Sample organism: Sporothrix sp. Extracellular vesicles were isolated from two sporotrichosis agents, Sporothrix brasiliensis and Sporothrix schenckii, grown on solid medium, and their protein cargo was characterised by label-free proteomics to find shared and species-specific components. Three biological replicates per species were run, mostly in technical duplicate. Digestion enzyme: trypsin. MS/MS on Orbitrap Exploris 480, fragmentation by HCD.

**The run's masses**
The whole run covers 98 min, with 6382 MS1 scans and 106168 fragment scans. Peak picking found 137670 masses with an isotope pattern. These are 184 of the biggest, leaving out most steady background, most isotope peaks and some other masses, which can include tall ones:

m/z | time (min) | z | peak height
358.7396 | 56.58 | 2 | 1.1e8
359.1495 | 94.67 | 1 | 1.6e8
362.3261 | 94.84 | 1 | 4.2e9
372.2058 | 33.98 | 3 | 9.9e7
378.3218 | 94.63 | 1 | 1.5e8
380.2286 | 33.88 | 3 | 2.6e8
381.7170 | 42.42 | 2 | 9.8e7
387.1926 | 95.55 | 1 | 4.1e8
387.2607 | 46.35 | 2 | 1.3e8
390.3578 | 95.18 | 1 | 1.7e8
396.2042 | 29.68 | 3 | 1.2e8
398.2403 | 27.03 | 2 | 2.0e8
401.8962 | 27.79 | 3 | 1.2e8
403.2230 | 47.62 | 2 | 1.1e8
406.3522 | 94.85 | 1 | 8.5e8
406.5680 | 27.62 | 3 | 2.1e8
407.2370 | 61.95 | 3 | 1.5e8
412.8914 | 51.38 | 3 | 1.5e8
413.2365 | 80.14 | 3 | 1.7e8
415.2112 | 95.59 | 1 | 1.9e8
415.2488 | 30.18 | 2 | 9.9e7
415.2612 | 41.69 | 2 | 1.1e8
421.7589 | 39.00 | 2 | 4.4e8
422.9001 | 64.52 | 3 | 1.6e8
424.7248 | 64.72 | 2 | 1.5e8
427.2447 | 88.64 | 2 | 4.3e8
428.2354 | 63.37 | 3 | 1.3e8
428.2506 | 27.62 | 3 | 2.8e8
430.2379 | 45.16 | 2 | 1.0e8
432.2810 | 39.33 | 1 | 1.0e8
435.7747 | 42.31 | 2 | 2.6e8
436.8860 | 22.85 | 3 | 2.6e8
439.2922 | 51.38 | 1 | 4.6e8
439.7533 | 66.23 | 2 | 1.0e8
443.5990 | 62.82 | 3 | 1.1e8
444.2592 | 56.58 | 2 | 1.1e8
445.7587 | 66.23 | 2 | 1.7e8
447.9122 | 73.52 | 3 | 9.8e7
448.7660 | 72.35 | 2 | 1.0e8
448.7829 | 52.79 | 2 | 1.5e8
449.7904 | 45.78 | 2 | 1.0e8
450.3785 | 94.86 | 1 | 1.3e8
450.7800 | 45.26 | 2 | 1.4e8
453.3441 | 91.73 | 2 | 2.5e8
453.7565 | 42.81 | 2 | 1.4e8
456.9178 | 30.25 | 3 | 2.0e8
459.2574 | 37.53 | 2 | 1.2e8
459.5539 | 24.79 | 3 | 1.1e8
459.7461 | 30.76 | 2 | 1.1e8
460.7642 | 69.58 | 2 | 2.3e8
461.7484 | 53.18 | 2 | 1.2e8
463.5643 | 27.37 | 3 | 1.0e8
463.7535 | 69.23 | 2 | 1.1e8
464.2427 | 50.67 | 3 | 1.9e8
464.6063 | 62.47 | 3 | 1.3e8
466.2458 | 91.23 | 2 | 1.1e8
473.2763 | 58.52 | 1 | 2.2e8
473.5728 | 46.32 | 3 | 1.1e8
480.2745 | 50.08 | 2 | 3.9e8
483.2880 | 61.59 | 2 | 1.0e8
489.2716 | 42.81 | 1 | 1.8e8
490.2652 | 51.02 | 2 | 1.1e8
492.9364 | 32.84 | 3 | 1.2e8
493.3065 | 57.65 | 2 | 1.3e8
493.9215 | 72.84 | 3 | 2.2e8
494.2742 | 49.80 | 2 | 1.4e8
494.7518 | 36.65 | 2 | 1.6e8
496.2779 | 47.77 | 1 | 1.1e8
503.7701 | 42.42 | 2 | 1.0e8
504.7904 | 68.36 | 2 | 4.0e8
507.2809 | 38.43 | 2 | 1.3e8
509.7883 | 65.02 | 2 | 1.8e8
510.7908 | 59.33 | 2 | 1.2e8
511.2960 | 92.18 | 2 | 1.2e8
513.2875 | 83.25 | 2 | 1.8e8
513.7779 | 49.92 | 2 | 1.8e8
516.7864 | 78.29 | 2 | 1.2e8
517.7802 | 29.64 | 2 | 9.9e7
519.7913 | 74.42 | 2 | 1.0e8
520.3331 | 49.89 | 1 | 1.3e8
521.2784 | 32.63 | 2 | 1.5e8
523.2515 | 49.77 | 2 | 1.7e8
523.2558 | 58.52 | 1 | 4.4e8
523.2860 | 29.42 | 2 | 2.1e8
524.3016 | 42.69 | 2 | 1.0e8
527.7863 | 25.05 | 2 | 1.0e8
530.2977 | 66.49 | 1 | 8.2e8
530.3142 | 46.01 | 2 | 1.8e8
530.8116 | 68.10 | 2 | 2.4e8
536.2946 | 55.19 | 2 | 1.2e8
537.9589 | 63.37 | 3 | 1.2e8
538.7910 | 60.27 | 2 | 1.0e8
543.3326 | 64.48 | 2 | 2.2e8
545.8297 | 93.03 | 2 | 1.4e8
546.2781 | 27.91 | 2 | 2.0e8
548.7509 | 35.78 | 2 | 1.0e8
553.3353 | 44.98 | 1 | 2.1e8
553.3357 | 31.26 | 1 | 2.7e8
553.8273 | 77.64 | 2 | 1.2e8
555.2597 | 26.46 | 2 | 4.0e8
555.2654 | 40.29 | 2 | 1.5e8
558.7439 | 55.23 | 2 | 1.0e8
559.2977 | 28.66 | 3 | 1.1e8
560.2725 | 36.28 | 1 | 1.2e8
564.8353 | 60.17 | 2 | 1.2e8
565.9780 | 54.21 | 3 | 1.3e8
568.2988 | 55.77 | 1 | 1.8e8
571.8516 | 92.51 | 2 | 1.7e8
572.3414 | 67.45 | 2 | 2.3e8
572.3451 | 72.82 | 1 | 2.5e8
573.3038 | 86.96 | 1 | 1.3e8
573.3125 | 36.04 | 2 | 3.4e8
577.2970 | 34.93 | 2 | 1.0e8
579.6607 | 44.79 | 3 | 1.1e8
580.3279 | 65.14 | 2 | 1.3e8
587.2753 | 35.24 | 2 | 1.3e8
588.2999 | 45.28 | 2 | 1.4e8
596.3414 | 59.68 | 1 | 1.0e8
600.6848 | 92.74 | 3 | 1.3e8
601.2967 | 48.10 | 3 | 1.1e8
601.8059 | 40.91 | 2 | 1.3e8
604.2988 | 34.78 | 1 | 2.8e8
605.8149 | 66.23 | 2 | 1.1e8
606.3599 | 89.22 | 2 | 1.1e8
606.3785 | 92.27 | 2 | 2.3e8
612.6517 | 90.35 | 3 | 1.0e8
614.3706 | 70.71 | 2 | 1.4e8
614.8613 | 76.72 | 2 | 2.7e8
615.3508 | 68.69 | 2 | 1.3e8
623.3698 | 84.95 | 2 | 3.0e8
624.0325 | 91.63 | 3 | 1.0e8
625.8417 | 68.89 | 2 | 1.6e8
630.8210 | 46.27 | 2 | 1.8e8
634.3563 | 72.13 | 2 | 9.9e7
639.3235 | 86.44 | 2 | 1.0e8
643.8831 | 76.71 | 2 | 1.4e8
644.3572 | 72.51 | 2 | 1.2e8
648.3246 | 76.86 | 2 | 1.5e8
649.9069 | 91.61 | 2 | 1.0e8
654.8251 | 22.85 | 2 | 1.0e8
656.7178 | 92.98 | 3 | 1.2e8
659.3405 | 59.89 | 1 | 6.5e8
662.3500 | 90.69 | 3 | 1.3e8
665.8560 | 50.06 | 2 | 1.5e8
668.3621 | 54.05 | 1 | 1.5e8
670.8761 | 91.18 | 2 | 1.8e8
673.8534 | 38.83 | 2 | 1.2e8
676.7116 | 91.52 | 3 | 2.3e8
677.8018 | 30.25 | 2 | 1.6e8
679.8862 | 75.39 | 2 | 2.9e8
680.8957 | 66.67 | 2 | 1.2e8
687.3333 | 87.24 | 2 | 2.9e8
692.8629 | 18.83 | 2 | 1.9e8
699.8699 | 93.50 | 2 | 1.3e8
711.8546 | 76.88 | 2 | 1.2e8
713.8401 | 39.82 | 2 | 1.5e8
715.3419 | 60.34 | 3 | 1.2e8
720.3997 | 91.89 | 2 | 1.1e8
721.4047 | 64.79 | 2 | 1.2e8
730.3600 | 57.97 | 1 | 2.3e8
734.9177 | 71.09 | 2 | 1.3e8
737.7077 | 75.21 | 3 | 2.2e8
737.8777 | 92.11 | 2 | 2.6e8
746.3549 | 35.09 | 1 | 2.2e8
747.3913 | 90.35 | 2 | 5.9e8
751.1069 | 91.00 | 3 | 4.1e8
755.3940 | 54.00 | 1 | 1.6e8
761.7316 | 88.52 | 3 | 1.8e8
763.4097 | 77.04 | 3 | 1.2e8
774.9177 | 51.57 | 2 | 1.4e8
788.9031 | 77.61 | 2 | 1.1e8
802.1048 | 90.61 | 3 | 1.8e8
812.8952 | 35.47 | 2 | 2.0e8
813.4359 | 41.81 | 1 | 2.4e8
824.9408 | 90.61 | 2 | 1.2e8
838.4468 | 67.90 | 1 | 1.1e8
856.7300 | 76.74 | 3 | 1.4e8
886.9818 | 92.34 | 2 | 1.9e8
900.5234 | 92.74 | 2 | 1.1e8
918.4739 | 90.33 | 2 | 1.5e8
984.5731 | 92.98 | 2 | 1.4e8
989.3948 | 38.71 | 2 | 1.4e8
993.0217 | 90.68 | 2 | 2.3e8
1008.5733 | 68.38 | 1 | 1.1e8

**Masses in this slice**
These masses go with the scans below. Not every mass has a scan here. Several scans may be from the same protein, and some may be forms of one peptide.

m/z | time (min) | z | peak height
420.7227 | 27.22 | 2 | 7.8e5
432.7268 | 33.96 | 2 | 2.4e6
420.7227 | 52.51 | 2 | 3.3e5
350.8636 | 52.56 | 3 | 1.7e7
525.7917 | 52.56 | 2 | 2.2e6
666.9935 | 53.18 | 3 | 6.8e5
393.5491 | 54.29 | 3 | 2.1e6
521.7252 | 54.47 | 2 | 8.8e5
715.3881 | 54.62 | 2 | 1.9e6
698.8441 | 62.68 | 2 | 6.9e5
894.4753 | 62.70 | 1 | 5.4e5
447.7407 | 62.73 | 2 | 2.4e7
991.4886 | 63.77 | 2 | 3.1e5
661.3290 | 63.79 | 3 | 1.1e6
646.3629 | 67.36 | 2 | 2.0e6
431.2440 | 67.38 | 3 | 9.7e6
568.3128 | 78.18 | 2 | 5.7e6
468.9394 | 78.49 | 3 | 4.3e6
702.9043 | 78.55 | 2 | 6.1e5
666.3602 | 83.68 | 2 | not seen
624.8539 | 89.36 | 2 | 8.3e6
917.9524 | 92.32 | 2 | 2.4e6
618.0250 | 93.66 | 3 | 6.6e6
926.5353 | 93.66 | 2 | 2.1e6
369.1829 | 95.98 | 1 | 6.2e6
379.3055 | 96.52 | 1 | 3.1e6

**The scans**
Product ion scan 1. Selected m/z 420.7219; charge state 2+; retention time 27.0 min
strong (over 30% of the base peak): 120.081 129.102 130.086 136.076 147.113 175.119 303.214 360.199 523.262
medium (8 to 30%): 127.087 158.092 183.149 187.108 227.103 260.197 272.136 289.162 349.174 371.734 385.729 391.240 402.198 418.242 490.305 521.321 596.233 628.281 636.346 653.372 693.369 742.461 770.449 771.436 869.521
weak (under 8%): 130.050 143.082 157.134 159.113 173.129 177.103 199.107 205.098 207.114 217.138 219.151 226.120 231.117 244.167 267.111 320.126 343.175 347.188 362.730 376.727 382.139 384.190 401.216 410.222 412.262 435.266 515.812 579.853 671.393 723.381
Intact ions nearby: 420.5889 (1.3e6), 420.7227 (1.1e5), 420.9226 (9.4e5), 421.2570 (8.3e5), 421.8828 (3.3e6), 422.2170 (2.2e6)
Putative peptide: FGDAFKR
Match confidence: 95%
Runners-up: none close
Matched peaks:
| m/z | ion |
|---|---|
| 120.081 | immonium F |
| 158.092 | y1-NH3 |
| 175.119 | y1 |
| 177.103 | a2 |
| 205.098 | b2 |
| 303.214 | y2 |
| 320.126 | b3 |
| 347.188 | y6²⁺ |
| 521.321 | y4 |
| 636.346 | y5 |
| 693.369 | y6 |

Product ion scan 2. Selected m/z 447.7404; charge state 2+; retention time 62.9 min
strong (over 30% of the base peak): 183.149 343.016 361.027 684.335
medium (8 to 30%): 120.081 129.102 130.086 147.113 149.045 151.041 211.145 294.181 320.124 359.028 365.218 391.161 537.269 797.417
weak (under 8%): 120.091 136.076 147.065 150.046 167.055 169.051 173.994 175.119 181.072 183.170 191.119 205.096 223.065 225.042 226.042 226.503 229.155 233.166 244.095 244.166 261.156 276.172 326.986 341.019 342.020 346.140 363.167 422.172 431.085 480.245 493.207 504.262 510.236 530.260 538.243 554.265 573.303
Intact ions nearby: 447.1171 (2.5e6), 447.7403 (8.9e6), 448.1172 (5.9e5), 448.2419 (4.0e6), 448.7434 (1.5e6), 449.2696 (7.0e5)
Putative peptide: PIFGDAFK
Match confidence: 99%
Runners-up: none close
Matched peaks:
| m/z | ion |
|---|---|
| 120.081 | immonium F |
| 129.102 | y1-H2O |
| 130.086 | y1-NH3 |
| 147.113 | y1 |
| 183.149 | a2 |
| 205.096 | int FG |
| 211.145 | b2 |
| 244.095 | int GDA |
| 276.172 | y2-H2O |
| 294.181 | y2 |
| 320.124 | int FGD |
| 365.218 | y3 |
| 391.161 | int FGDA |
| 480.245 | y4 |
| 530.260 | b5 |
| 537.269 | y5 |
| 684.335 | y6 |
| 797.417 | y7 |

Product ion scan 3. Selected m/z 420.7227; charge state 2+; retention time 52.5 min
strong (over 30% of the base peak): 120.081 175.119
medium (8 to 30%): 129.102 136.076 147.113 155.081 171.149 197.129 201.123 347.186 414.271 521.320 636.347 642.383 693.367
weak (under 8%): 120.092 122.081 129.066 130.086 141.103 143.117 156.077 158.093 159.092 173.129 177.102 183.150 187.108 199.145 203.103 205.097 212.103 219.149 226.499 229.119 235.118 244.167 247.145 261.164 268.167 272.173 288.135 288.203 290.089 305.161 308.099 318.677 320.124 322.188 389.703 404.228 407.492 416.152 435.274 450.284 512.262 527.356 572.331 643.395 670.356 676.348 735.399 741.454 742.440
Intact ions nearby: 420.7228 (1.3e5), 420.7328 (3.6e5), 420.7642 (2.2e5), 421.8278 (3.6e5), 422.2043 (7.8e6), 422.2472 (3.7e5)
The same precursor as scan 1, but 26 min later. Shared peaks include scan 1's b2, b3, y1, y4, y5, y6 and y6²⁺.
Putative peptide: FGDAFKR
Match confidence: 95%
Runners-up: none close
Matched peaks:
| m/z | ion |
|---|---|
| 120.081 | immonium F |
| 158.093 | y1-NH3 |
| 175.119 | y1 |
| 177.102 | a2 |
| 205.097 | b2 |
| 261.164 | y4²⁺ |
| 318.677 | y5²⁺ |
| 320.124 | b3 |
| 347.186 | y6²⁺ |
| 450.284 | y3 |
| 521.320 | y4 |
| 636.347 | y5 |
| 676.348 | y6-NH3 |
| 693.367 | y6 |

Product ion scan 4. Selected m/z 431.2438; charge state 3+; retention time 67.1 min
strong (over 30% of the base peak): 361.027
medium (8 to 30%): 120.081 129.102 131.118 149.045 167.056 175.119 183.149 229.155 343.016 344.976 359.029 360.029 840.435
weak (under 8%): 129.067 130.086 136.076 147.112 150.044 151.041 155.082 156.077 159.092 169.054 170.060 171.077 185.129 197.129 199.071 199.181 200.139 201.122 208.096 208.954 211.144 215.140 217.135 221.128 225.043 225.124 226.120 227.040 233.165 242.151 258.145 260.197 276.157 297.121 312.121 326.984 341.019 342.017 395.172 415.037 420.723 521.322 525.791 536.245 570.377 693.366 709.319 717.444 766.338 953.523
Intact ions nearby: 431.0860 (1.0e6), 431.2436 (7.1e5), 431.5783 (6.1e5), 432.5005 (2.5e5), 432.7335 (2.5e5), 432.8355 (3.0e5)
Against scan 3, the neutral mass is about 451.28 Da heavier. The peaks in common include scan 3's y1, y4 and y6.
Putative peptide: LQPIFGDAFKR
Match confidence: 99%
Runners-up: none close
Matched peaks:
| m/z | ion |
|---|---|
| 120.081 | immonium F |
| 175.119 | y1 |
| 217.135 | y3-NH3²⁺ |
| 225.124 | b2-NH3 |
| 242.151 | b2 |
| 420.723 | y7²⁺ |
| 521.322 | y4 |
| 525.791 | y9²⁺ |
| 693.366 | y6 |
| 840.435 | y7 |
| 953.523 | y8 |

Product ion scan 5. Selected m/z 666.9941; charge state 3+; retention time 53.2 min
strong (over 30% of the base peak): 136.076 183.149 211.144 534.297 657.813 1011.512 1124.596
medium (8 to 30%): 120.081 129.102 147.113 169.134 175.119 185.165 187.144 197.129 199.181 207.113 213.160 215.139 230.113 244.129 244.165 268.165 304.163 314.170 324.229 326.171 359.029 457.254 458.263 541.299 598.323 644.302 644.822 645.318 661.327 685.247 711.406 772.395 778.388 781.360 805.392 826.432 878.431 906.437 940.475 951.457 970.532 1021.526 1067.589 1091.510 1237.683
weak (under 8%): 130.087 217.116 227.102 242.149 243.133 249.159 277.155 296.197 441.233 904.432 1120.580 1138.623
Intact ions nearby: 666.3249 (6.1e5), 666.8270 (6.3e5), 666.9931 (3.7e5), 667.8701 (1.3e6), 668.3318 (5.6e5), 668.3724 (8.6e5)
Putative peptide: LETM[Oxidation]LGDTGIAVHPQDER at M+1
Match confidence: 80%
Runners-up: none close
Matched peaks:
| m/z | ion |
|---|---|
| 175.119 | y1 |
| 215.139 | a2 |
| 243.133 | b2 |
| 304.163 | y2 |
| 326.171 | b3-H2O |
| 644.302 | y5 |
| 661.327 | b6 |
| 781.360 | y6 |
| 878.431 | y16²⁺ |
| 951.457 | y8 |

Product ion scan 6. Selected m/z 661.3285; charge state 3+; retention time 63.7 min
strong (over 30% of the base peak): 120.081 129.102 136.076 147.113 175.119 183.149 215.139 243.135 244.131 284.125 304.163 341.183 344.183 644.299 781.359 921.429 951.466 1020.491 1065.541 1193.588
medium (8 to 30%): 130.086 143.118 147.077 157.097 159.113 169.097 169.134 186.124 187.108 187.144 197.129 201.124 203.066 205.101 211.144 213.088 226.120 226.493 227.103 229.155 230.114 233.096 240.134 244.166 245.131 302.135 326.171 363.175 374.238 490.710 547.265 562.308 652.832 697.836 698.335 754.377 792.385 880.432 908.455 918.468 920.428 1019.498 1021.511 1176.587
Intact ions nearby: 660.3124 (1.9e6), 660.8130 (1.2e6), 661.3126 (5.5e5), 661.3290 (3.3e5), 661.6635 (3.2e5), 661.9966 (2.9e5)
Putative peptide: LETMLGDTGIAVHPQDER
Match confidence: 99%
Runners-up: none close
Matched peaks:
| m/z | ion |
|---|---|
| 175.119 | y1 |
| 215.139 | a2 |
| 243.135 | b2 |
| 304.163 | y2 |
| 326.171 | b3-H2O |
| 344.183 | b3 |
| 644.299 | y5 |
| 697.836 | y13²⁺ |
| 698.335 | y13²⁺ isotope |
| 754.377 | y14²⁺ |
| 781.359 | y6 |
| 880.432 | y7 |
| 951.466 | y8 |

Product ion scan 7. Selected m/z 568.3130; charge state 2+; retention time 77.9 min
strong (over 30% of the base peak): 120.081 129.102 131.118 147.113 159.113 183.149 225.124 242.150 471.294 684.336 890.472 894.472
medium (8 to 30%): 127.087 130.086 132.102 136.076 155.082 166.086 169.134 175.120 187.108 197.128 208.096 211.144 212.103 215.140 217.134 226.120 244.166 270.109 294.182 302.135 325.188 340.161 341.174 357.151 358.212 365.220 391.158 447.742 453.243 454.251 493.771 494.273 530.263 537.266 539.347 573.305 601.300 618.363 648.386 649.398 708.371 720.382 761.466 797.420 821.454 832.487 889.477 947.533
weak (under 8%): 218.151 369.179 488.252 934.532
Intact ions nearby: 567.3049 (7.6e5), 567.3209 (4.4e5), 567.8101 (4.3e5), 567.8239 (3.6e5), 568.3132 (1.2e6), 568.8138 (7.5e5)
Against scan 4, this peptide measures about 156.10 Da lighter. The peaks in common include scan 4's b2. Moved by the same mass, divided by the ion's charge: scan 4's y4 to 365.220 (y3 here), y6 to 537.266 (y5 here), y7 to 684.336 (y6 here), y8 to 797.420 (y7 here), y9²⁺ to 447.742 (y8²⁺ here).
Putative peptide: LQPIFGDAFK
Match confidence: 99%
Runners-up: none close
Matched peaks:
| m/z | ion |
|---|---|
| 120.081 | immonium F |
| 129.102 | y1-H2O |
| 130.086 | y1-NH3 |
| 147.113 | y1 |
| 225.124 | b2-NH3 |
| 242.150 | b2 |
| 294.182 | y2 |
| 358.212 | int PIF |
| 365.220 | y3 |
| 447.742 | y8²⁺ |
| 530.263 | int PIFGD |
| 537.266 | y5 |
| 601.300 | int PIFGDA |
| 684.336 | y6 |
| 797.420 | y7 |
| 894.472 | y8 |

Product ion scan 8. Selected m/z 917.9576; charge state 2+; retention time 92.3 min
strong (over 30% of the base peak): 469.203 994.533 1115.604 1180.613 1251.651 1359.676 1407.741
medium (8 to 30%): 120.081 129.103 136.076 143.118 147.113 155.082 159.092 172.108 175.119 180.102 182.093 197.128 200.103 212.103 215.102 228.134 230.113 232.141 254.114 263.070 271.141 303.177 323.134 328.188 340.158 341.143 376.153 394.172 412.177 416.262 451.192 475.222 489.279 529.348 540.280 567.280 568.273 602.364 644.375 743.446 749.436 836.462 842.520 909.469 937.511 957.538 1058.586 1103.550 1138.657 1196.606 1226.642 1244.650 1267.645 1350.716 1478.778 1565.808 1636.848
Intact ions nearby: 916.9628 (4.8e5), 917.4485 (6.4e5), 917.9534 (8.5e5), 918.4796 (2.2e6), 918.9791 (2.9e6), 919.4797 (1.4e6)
Putative peptide: VDLM[Oxidation]DEGTDVVDILAGR at M+1
Match confidence: 90%
Runners-up: none close
Matched peaks:
| m/z | ion |
|---|---|
| 175.119 | y1 |
| 215.102 | b2 |
| 232.141 | y2 |
| 303.177 | y3 |
| 328.188 | b3 |
| 376.153 | int DLM[Oxidation] |
| 416.262 | y4 |
| 475.222 | b4 |
| 529.348 | y5 |
| 644.375 | y6 |
| 743.446 | y7 |
| 957.538 | y9 |
| 1058.586 | y10 |
| 1115.604 | y11 |
| 1226.642 | y12-H2O |
| 1244.650 | y12 |
| 1359.676 | y13 |

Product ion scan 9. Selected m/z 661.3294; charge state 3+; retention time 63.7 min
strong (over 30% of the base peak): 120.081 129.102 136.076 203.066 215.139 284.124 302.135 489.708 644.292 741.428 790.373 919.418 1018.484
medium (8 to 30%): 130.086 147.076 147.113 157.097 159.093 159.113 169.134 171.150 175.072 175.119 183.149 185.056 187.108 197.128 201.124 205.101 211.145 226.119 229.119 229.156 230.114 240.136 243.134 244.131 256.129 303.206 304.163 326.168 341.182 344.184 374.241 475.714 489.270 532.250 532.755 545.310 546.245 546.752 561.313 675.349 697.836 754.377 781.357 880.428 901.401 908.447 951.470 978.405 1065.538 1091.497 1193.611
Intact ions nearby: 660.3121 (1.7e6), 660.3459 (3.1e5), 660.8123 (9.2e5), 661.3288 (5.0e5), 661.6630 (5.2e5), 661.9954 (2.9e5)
Same precursor as scan 6 and at about the same time. Recurring here: that scan's y1, y2, y5, y6, y7, y8, y13²⁺ and y14²⁺.
Putative peptide: LETMLGDTGIAVHPQDER
Match confidence: 99%
Runners-up: none close
Matched peaks:
| m/z | ion |
|---|---|
| 175.119 | y1 |
| 215.139 | a2 |
| 243.134 | b2 |
| 304.163 | y2 |
| 326.168 | b3-H2O |
| 344.184 | b3 |
| 644.292 | y5 |
| 697.836 | y13²⁺ |
| 754.377 | y14²⁺ |
| 781.357 | y6 |
| 880.428 | y7 |
| 951.470 | y8 |

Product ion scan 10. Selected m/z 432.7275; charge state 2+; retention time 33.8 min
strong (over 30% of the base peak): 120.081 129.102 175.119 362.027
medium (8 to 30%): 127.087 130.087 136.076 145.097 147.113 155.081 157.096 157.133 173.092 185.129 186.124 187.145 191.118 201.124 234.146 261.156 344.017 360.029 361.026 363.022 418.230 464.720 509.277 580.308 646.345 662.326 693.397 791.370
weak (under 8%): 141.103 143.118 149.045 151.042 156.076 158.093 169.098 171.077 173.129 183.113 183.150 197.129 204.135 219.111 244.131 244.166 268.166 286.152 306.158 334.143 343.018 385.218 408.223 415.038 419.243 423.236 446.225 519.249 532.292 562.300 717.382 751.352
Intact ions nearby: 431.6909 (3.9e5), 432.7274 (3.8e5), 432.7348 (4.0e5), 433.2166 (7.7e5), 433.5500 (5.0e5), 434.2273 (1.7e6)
Putative peptide: LFSAPDSK
Match confidence: 40%
Runners-up: LAFSPDSK [25%]
Different peptides fit this precursor.
Matched peaks, taking the likeliest candidate:
| m/z | ion |
|---|---|
| 120.081 | immonium F |
| 129.102 | y1-H2O |
| 130.087 | y1-NH3 |
| 147.113 | y1 |
| 234.146 | y2 |
| 261.156 | b2 |
| 446.225 | y4 |
| 751.352 | y7 |
Probable co-eluting peptide: ATIATFGGK/2 at m/z 433.24, with b2 173.092, y2 204.135, y4 408.223, y5 509.277, y6 580.308, y7 693.397

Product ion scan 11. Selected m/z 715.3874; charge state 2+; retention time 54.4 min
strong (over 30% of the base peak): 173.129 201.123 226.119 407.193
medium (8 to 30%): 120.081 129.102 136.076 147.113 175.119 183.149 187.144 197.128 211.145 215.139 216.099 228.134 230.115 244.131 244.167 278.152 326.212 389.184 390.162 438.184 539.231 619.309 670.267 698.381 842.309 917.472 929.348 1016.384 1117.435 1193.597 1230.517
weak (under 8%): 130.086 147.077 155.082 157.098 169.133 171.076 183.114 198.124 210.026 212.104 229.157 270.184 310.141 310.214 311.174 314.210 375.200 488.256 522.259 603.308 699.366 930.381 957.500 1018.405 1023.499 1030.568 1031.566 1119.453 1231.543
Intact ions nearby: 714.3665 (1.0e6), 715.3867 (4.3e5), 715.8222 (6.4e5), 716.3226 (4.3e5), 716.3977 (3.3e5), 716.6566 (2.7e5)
Putative peptide: LNTALSNLEVNNK
Match confidence: 90%
Runners-up: none close
Matched peaks:
| m/z | ion |
|---|---|
| 129.102 | y1-H2O |
| 130.086 | y1-NH3 |
| 147.113 | y1 |
| 228.134 | b2 |
| 244.131 | y2-NH3 |
| 311.174 | b3-H2O |
| 375.200 | y3 |
| 603.308 | y5 |
| 698.381 | y6-H2O |
| 699.366 | y6-NH3 |
| 917.472 | y8 |
| 1030.568 | y9 |
| 1031.566 | y9 isotope |
Probable co-eluting peptide: SILTSSGDMTC[Carbamidomethyl]MK/2 at m/z 715.82, with b2 201.123, y2 278.152, b3 314.210, y3 438.184, y4 539.231, y8 929.348, y9 1016.384, y10 1117.435, y11 1230.517

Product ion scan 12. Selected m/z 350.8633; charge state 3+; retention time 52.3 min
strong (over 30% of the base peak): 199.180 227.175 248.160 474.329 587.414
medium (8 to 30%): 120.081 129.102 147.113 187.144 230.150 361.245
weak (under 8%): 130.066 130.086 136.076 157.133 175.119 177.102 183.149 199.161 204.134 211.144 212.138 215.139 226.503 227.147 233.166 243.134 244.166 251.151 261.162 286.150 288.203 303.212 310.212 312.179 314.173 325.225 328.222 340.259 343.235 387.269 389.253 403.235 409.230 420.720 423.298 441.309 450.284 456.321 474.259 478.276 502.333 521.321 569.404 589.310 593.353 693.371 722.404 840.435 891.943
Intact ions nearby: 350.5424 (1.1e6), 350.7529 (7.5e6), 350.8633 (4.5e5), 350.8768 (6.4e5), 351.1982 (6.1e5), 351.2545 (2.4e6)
Compared with scan 2, this peptide measures about 156.10 Da heavier. The peaks in common include scan 2's b2. Shifted by that mass: scan 2's y1 to 303.212 (y2 here), y2 to 450.284 (y3 here), y3 to 521.321 (y4 here), y5 to 693.371 (y6 here), y6 to 840.435 (y7 here).
Putative peptide: PIFGDAFKR
Match confidence: 75%
Runners-up: none close
Matched peaks:
| m/z | ion |
|---|---|
| 120.081 | immonium F |
| 175.119 | y1 |
| 183.149 | a2 |
| 211.144 | b2 |
| 261.162 | y4²⁺ |
| 303.212 | y2 |
| 420.720 | y7²⁺ |
| 450.284 | y3 |
| 521.321 | y4 |
| 693.371 | y6 |
| 840.435 | y7 |

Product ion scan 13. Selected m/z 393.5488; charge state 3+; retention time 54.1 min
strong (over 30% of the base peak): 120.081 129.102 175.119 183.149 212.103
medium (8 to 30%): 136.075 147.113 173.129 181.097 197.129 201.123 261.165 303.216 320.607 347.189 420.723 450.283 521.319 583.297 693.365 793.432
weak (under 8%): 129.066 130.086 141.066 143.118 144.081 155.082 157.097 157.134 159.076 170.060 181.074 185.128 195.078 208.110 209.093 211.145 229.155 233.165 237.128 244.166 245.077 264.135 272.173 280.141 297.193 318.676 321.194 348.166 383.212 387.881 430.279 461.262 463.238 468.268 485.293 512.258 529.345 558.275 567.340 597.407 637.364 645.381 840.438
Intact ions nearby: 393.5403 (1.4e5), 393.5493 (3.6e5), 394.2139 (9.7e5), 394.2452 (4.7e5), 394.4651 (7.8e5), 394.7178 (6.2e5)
Relative to scan 4, this peptide measures about 113.09 Da lighter. Recurring here: scan 4's y1, y4, y6, y7 and y7²⁺.
Putative peptide: QPIFGDAFKR
Match confidence: 99%
Runners-up: none close
Matched peaks:
| m/z | ion |
|---|---|
| 120.081 | immonium F |
| 175.119 | y1 |
| 208.110 | b2-H2O |
| 209.093 | b2-NH3 |
| 261.165 | y4²⁺ |
| 303.216 | y2 |
| 318.676 | y5²⁺ |
| 321.194 | b3-H2O |
| 347.189 | y6²⁺ |
| 420.723 | y7²⁺ |
| 450.283 | y3 |
| 468.268 | b4-H2O |
| 521.319 | y4 |
| 693.365 | y6 |
| 840.438 | y7 |

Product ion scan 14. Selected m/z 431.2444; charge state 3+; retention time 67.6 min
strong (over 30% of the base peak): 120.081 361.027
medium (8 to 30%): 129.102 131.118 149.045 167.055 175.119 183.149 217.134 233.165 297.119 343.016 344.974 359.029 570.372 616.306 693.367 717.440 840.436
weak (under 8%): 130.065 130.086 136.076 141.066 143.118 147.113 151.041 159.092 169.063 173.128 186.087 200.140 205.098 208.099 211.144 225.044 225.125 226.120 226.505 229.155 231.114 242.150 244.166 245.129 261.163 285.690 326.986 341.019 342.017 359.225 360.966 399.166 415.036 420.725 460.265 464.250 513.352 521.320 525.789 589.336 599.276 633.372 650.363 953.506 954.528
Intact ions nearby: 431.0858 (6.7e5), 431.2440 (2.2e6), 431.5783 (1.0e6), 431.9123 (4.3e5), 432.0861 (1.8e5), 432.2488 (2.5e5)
Same precursor as scan 4. Shared peaks include that scan's b2, y1, y4, y6, y7, y7²⁺ and y9²⁺.
Putative peptide: LQPIFGDAFKR
Match confidence: 99%
Runners-up: none close
Matched peaks:
| m/z | ion |
|---|---|
| 120.081 | immonium F |
| 175.119 | y1 |
| 217.134 | y3-NH3²⁺ |
| 225.125 | b2-NH3 |
| 242.150 | b2 |
| 261.163 | y4²⁺ |
| 420.725 | y7²⁺ |
| 521.320 | y4 |
| 525.789 | y9²⁺ |
| 693.367 | y6 |
| 840.436 | y7 |

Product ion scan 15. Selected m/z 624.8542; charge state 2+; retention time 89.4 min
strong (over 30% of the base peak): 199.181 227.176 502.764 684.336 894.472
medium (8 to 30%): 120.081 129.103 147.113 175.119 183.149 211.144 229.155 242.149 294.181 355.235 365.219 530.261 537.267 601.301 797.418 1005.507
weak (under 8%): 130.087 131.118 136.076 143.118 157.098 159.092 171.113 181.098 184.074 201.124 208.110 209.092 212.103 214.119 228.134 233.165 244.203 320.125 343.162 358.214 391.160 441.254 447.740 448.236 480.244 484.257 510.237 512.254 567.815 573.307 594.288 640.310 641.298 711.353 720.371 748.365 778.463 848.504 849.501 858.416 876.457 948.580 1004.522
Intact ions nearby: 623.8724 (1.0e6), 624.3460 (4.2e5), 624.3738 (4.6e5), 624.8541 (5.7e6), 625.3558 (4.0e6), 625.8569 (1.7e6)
Compared with scan 7, this peptide measures about 113.08 Da heavier. Shared peaks include scan 7's y1, y2, y3, y5, y6, y7, y8 and y8²⁺. Moved by the same mass: that scan's b2 to 355.235 (b3 here).
Putative peptide: LLQPIFGDAFK
Match confidence: 99%
Runners-up: none close
Matched peaks:
| m/z | ion |
|---|---|
| 120.081 | immonium F |
| 129.103 | y1-H2O |
| 130.087 | y1-NH3 |
| 147.113 | y1 |
| 183.149 | int PI-CO |
| 199.181 | a2 |
| 211.144 | int PI |
| 227.176 | b2 |
| 242.149 | int LQ |
| 294.181 | y2 |
| 320.125 | int FGD |
| 355.235 | b3 |
| 358.214 | int PIF |
| 365.219 | y3 |
| 391.160 | int FGDA |
| 447.740 | y8²⁺ |
| 480.244 | y4 |
| 502.764 | y9-H2O²⁺ |
| 530.261 | int PIFGD |
| 537.267 | y5 |
| 601.301 | int PIFGDA |
| 684.336 | y6 |
| 797.418 | y7 |
| 876.457 | y8-H2O |
| 894.472 | y8 |
| 1004.522 | y9-H2O |
| 1005.507 | y9-NH3 |

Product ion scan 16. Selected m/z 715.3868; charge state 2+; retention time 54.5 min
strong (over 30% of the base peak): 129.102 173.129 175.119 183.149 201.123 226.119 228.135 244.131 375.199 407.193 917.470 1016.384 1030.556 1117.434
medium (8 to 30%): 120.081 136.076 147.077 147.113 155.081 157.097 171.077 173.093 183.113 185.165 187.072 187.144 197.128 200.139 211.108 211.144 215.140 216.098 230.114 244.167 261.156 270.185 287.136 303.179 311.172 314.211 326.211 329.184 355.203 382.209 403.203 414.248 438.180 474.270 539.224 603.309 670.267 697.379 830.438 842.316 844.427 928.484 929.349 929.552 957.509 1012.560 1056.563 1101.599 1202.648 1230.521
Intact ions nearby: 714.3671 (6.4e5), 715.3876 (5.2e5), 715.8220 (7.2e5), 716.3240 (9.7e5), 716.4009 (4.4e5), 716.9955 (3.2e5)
The same precursor as scan 11 and at about the same time. Recurring here: scan 11's b2, y1, y3, y5, y8 and y9.
Putative peptide: LNTALSNLEVNNK
Match confidence: 99%
Runners-up: none close
Matched peaks:
| m/z | ion |
|---|---|
| 129.102 | y1-H2O |
| 147.113 | y1 |
| 200.139 | a2 |
| 211.108 | b2-NH3 |
| 228.135 | b2 |
| 244.131 | y2-NH3 |
| 261.156 | y2 |
| 287.136 | int NTA |
| 311.172 | b3-H2O |
| 329.184 | b3 |
| 375.199 | y3 |
| 382.209 | b4-H2O |
| 474.270 | y4 |
| 603.309 | y5 |
| 830.438 | y7 |
| 917.470 | y8 |
| 1030.556 | y9 |
| 1101.599 | y10 |
| 1202.648 | y11 |
Probable co-eluting peptide: SILTSSGDMTC[Carbamidomethyl]MK/2 at m/z 715.82, with b2 201.123, y7 842.316, y8 929.349, y9 1016.384, y10 1117.434, y11 1230.521

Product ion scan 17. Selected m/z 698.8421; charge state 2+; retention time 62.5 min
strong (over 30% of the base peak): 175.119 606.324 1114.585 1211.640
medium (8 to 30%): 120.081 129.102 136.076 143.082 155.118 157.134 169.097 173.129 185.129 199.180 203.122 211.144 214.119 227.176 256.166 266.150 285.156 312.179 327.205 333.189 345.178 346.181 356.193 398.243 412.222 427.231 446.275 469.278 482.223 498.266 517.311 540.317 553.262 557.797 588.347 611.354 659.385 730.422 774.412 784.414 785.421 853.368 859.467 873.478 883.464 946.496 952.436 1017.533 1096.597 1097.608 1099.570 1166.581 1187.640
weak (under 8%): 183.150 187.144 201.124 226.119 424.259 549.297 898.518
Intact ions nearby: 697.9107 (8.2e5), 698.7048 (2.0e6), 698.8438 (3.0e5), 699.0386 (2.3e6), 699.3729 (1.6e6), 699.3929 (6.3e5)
Putative peptide: VMTIVADDYVDR
Match confidence: 65%
Runners-up: none close
Matched peaks:
| m/z | ion |
|---|---|
| 136.076 | immonium Y |
| 175.119 | y1 |
| 203.122 | a2 |
| 427.231 | b4-H2O |
| 853.368 | y7 |
| 952.436 | y8 |
| 1166.581 | y10 |

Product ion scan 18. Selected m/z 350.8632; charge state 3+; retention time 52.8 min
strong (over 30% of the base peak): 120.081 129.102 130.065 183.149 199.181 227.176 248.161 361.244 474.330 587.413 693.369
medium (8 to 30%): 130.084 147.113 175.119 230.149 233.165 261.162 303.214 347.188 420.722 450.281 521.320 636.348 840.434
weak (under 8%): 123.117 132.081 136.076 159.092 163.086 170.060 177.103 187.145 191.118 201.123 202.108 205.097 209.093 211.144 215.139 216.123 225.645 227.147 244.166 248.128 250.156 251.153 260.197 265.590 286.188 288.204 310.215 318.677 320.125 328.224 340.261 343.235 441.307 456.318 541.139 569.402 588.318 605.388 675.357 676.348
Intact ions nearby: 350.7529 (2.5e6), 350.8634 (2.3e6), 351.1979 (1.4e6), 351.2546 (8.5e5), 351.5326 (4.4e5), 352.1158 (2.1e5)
Compared with scan 13, the neutral mass is about 128.06 Da lighter. Shared peaks include that scan's y3, y4, y4²⁺, y5²⁺, y6, y6²⁺, y7 and y7²⁺.
Putative peptide: PIFGDAFKR
Match confidence: 99%
Runners-up: none close
Matched peaks:
| m/z | ion |
|---|---|
| 120.081 | immonium F |
| 175.119 | y1 |
| 183.149 | a2 |
| 211.144 | b2 |
| 225.645 | y3²⁺ |
| 261.162 | y4²⁺ |
| 286.188 | y2-NH3 |
| 303.214 | y2 |
| 318.677 | y5²⁺ |
| 320.125 | int FGD |
| 347.188 | y6²⁺ |
| 420.722 | y7²⁺ |
| 450.281 | y3 |
| 521.320 | y4 |
| 636.348 | y5 |
| 675.357 | y6-H2O |
| 676.348 | y6-NH3 |
| 693.369 | y6 |
| 840.434 | y7 |

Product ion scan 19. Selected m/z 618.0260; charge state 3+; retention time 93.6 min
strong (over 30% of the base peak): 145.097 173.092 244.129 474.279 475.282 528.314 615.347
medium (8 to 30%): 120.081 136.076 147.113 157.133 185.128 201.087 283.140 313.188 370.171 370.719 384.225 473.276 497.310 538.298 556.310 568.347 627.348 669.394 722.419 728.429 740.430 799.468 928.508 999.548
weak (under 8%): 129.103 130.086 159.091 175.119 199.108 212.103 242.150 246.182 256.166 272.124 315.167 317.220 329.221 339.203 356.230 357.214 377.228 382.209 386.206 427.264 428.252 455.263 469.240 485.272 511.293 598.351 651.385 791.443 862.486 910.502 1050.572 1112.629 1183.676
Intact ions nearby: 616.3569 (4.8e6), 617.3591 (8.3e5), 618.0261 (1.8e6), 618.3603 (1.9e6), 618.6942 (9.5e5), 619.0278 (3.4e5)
Putative peptide: TAAIAAALAIADALSPNAVK
Match confidence: 90%
Runners-up: none close
Matched peaks:
| m/z | ion |
|---|---|
| 129.103 | y1-H2O |
| 130.086 | y1-NH3 |
| 145.097 | a2 |
| 147.113 | y1 |
| 173.092 | b2 |
| 244.129 | b3 |
| 246.182 | y2 |
| 256.166 | int AAI |
| 283.140 | int PNA |
| 317.220 | y3 |
| 329.221 | a4 |
| 339.203 | b4-H2O |
| 357.214 | b4 |
| 370.171 | int SPNA |
| 382.209 | int PNAV |
| 428.252 | b5 |
| 511.293 | y5-NH3 |
| 528.314 | y5 |
| 615.347 | y6 |
| 728.429 | y7 |
| 799.468 | y8 |

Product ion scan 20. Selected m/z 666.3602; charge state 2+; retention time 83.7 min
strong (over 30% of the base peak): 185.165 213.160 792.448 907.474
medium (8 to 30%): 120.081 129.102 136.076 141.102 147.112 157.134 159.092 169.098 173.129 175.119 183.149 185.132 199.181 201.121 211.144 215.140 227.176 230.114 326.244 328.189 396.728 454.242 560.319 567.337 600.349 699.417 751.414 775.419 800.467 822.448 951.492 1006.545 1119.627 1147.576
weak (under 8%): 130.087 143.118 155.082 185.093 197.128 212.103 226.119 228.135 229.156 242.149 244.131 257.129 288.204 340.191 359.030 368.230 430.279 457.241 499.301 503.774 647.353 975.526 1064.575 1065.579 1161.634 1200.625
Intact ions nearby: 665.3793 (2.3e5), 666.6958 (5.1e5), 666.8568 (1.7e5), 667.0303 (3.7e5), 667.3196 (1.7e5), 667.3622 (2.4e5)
Putative peptide: ALGDSLQDIMIR
Match confidence: 75%
Runners-up: none close
Matched peaks:
| m/z | ion |
|---|---|
| 157.134 | a2 |
| 175.119 | y1 |
| 185.132 | b2 |
| 242.149 | b3 |
| 288.204 | y2 |
| 647.353 | y5 |
| 775.419 | y6 |
| 975.526 | y8 |
| 1147.576 | y10 |

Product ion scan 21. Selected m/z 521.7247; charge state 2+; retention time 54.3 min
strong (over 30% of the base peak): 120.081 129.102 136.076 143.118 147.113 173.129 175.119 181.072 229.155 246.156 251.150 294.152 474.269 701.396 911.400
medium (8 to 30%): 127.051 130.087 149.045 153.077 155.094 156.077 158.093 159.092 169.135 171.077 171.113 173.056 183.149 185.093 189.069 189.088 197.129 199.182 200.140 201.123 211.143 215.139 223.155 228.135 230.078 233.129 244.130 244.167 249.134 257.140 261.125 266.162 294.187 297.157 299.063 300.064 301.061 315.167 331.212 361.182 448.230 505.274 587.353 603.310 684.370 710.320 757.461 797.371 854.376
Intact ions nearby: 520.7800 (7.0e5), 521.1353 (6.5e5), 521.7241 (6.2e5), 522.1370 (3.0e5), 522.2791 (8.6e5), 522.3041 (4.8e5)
Putative peptide: MGGSFDWSR
Match confidence: 99%
Runners-up: none close
Matched peaks:
| m/z | ion |
|---|---|
| 120.081 | immonium F |
| 158.093 | y1-NH3 |
| 159.092 | immonium W |
| 175.119 | y1 |
| 189.069 | b2 |
| 448.230 | y3 |
| 710.320 | y5 |
| 797.371 | y6 |
| 854.376 | y7 |
| 911.400 | y8 |

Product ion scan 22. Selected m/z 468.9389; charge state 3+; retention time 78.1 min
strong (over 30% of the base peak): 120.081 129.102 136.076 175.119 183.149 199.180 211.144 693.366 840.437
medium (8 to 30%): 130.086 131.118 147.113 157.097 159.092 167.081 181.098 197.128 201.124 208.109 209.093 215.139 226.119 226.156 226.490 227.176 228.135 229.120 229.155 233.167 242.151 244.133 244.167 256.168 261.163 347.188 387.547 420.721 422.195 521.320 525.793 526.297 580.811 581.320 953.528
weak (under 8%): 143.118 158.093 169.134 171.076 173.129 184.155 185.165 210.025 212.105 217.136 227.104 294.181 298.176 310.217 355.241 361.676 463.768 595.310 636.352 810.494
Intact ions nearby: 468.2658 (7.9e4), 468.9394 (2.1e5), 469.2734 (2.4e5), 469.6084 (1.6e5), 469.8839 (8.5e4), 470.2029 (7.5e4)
Against scan 14, this peptide measures about 113.08 Da heavier. The peaks in common include scan 14's y1, y4, y4²⁺, y6, y7, y7²⁺ and y9²⁺. Shifted by that mass: scan 14's b2 to 355.241 (b3 here).
Putative peptide: LLQPIFGDAFKR
Match confidence: 99%
Runners-up: none close
Matched peaks:
| m/z | ion |
|---|---|
| 120.081 | immonium F |
| 158.093 | y1-NH3 |
| 175.119 | y1 |
| 183.149 | int PI-CO |
| 199.180 | a2 |
| 211.144 | int PI |
| 217.136 | y3-NH3²⁺ |
| 226.119 | int QP |
| 227.176 | b2 |
| 242.151 | int LQ |
| 261.163 | y4²⁺ |
| 347.188 | y6²⁺ |
| 355.241 | b3 |
| 420.721 | y7²⁺ |
| 521.320 | y4 |
| 525.793 | y9²⁺ |
| 526.297 | y9²⁺ isotope |
| 580.811 | y10-H2O²⁺ |
| 636.352 | y5 |
| 693.366 | y6 |
| 840.437 | y7 |
| 953.528 | y8 |

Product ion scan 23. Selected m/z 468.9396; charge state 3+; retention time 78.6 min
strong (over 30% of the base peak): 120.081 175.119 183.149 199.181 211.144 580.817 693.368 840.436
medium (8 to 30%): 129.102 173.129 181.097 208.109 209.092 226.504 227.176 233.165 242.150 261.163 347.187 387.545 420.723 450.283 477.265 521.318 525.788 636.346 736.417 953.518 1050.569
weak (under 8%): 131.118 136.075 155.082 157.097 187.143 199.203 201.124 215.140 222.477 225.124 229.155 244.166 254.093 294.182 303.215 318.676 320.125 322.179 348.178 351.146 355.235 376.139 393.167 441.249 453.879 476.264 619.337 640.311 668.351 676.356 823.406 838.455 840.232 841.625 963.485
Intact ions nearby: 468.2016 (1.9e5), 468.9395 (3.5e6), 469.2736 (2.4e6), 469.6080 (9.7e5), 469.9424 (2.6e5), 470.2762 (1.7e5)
Same precursor as scan 22. Recurring here: that scan's y4²⁺, y5, y6, y6²⁺, y7, y7²⁺, y8 and y9²⁺.
Putative peptide: LLQPIFGDAFKR
Match confidence: 99%
Runners-up: none close
Matched peaks:
| m/z | ion |
|---|---|
| 120.081 | immonium F |
| 175.119 | y1 |
| 183.149 | int PI-CO |
| 199.181 | a2 |
| 211.144 | int PI |
| 227.176 | b2 |
| 242.150 | int LQ |
| 261.163 | y4²⁺ |
| 303.215 | y2 |
| 318.676 | y5²⁺ |
| 320.125 | int FGD |
| 347.187 | y6²⁺ |
| 355.235 | b3 |
| 420.723 | y7²⁺ |
| 450.283 | y3 |
| 477.265 | y8²⁺ |
| 521.318 | y4 |
| 525.788 | y9²⁺ |
| 580.817 | y10-H2O²⁺ |
| 636.346 | y5 |
| 693.368 | y6 |
| 823.406 | y7-NH3 |
| 840.436 | y7 |
| 953.518 | y8 |
| 1050.569 | y9 |

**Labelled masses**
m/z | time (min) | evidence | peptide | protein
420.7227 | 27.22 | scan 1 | FGDAFKR | DUF1761-domain-containing protein (A0ABP0AQ60)
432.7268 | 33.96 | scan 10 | LFSAPDSK (only a guess) | -
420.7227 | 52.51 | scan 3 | FGDAFKR | DUF1761-domain-containing protein (A0ABP0AQ60)
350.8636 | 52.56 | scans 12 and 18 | PIFGDAFKR | DUF1761-domain-containing protein (A0ABP0AQ60)
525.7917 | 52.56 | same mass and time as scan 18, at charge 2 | PIFGDAFKR | DUF1761-domain-containing protein (A0ABP0AQ60)
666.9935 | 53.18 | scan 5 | LETM[Oxidation]LGDTGIAVHPQDER at M+1 (uncertain) | VAS1, if the peptide is right
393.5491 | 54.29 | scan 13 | QPIFGDAFKR | DUF1761-domain-containing protein (A0ABP0AQ60)
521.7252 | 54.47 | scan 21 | MGGSFDWSR | a variant or close relative of VAS1
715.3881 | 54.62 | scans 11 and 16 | LNTALSNLEVNNK | VAS1
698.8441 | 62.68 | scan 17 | VMTIVADDYVDR (uncertain) | VAS1, if the peptide is right
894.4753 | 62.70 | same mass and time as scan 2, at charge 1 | PIFGDAFK | DUF1761-domain-containing protein (A0ABP0AQ60)
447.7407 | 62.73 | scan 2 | PIFGDAFK | DUF1761-domain-containing protein (A0ABP0AQ60)
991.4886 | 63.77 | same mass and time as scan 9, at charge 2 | LETMLGDTGIAVHPQDER | VAS1
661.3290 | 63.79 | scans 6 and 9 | LETMLGDTGIAVHPQDER | VAS1
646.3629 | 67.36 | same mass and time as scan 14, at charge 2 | LQPIFGDAFKR | DUF1761-domain-containing protein (A0ABP0AQ60)
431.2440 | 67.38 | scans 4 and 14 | LQPIFGDAFKR | DUF1761-domain-containing protein (A0ABP0AQ60)
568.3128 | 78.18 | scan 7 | LQPIFGDAFK | DUF1761-domain-containing protein (A0ABP0AQ60)
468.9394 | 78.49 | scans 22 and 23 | LLQPIFGDAFKR | DUF1761-domain-containing protein (A0ABP0AQ60)
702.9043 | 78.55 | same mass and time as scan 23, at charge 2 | LLQPIFGDAFKR | DUF1761-domain-containing protein (A0ABP0AQ60)
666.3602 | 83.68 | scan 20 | ALGDSLQDIMIR (uncertain) | VAS1, if the peptide is right
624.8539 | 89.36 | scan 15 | LLQPIFGDAFK | DUF1761-domain-containing protein (A0ABP0AQ60)
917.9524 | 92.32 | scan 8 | VDLM[Oxidation]DEGTDVVDILAGR at M+1 | VPS1
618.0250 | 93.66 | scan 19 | TAAIAAALAIADALSPNAVK | -
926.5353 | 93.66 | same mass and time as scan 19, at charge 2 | TAAIAAALAIADALSPNAVK | -
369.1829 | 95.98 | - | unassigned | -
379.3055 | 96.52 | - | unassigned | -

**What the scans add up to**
- Scans 1, 2, 3, 4, 7, 13, 14, 15, 18, 22 and 23: 8 peptides of DUF1761-domain-containing protein (SEUCBS140593_000476, A0ABP0AQ60, Sporothrix eucalyptigena). These scans cover residues 28-39 of its 150 residues. Scan 12 may belong here too.
- Scans 6, 9, 11, 16 and 21: 3 peptides of valine--tRNA ligase (VAS1, A0ABP0D1D8, Sporothrix eucalyptigena) or of its close relatives. Scans 5, 17 and 20 may belong here too.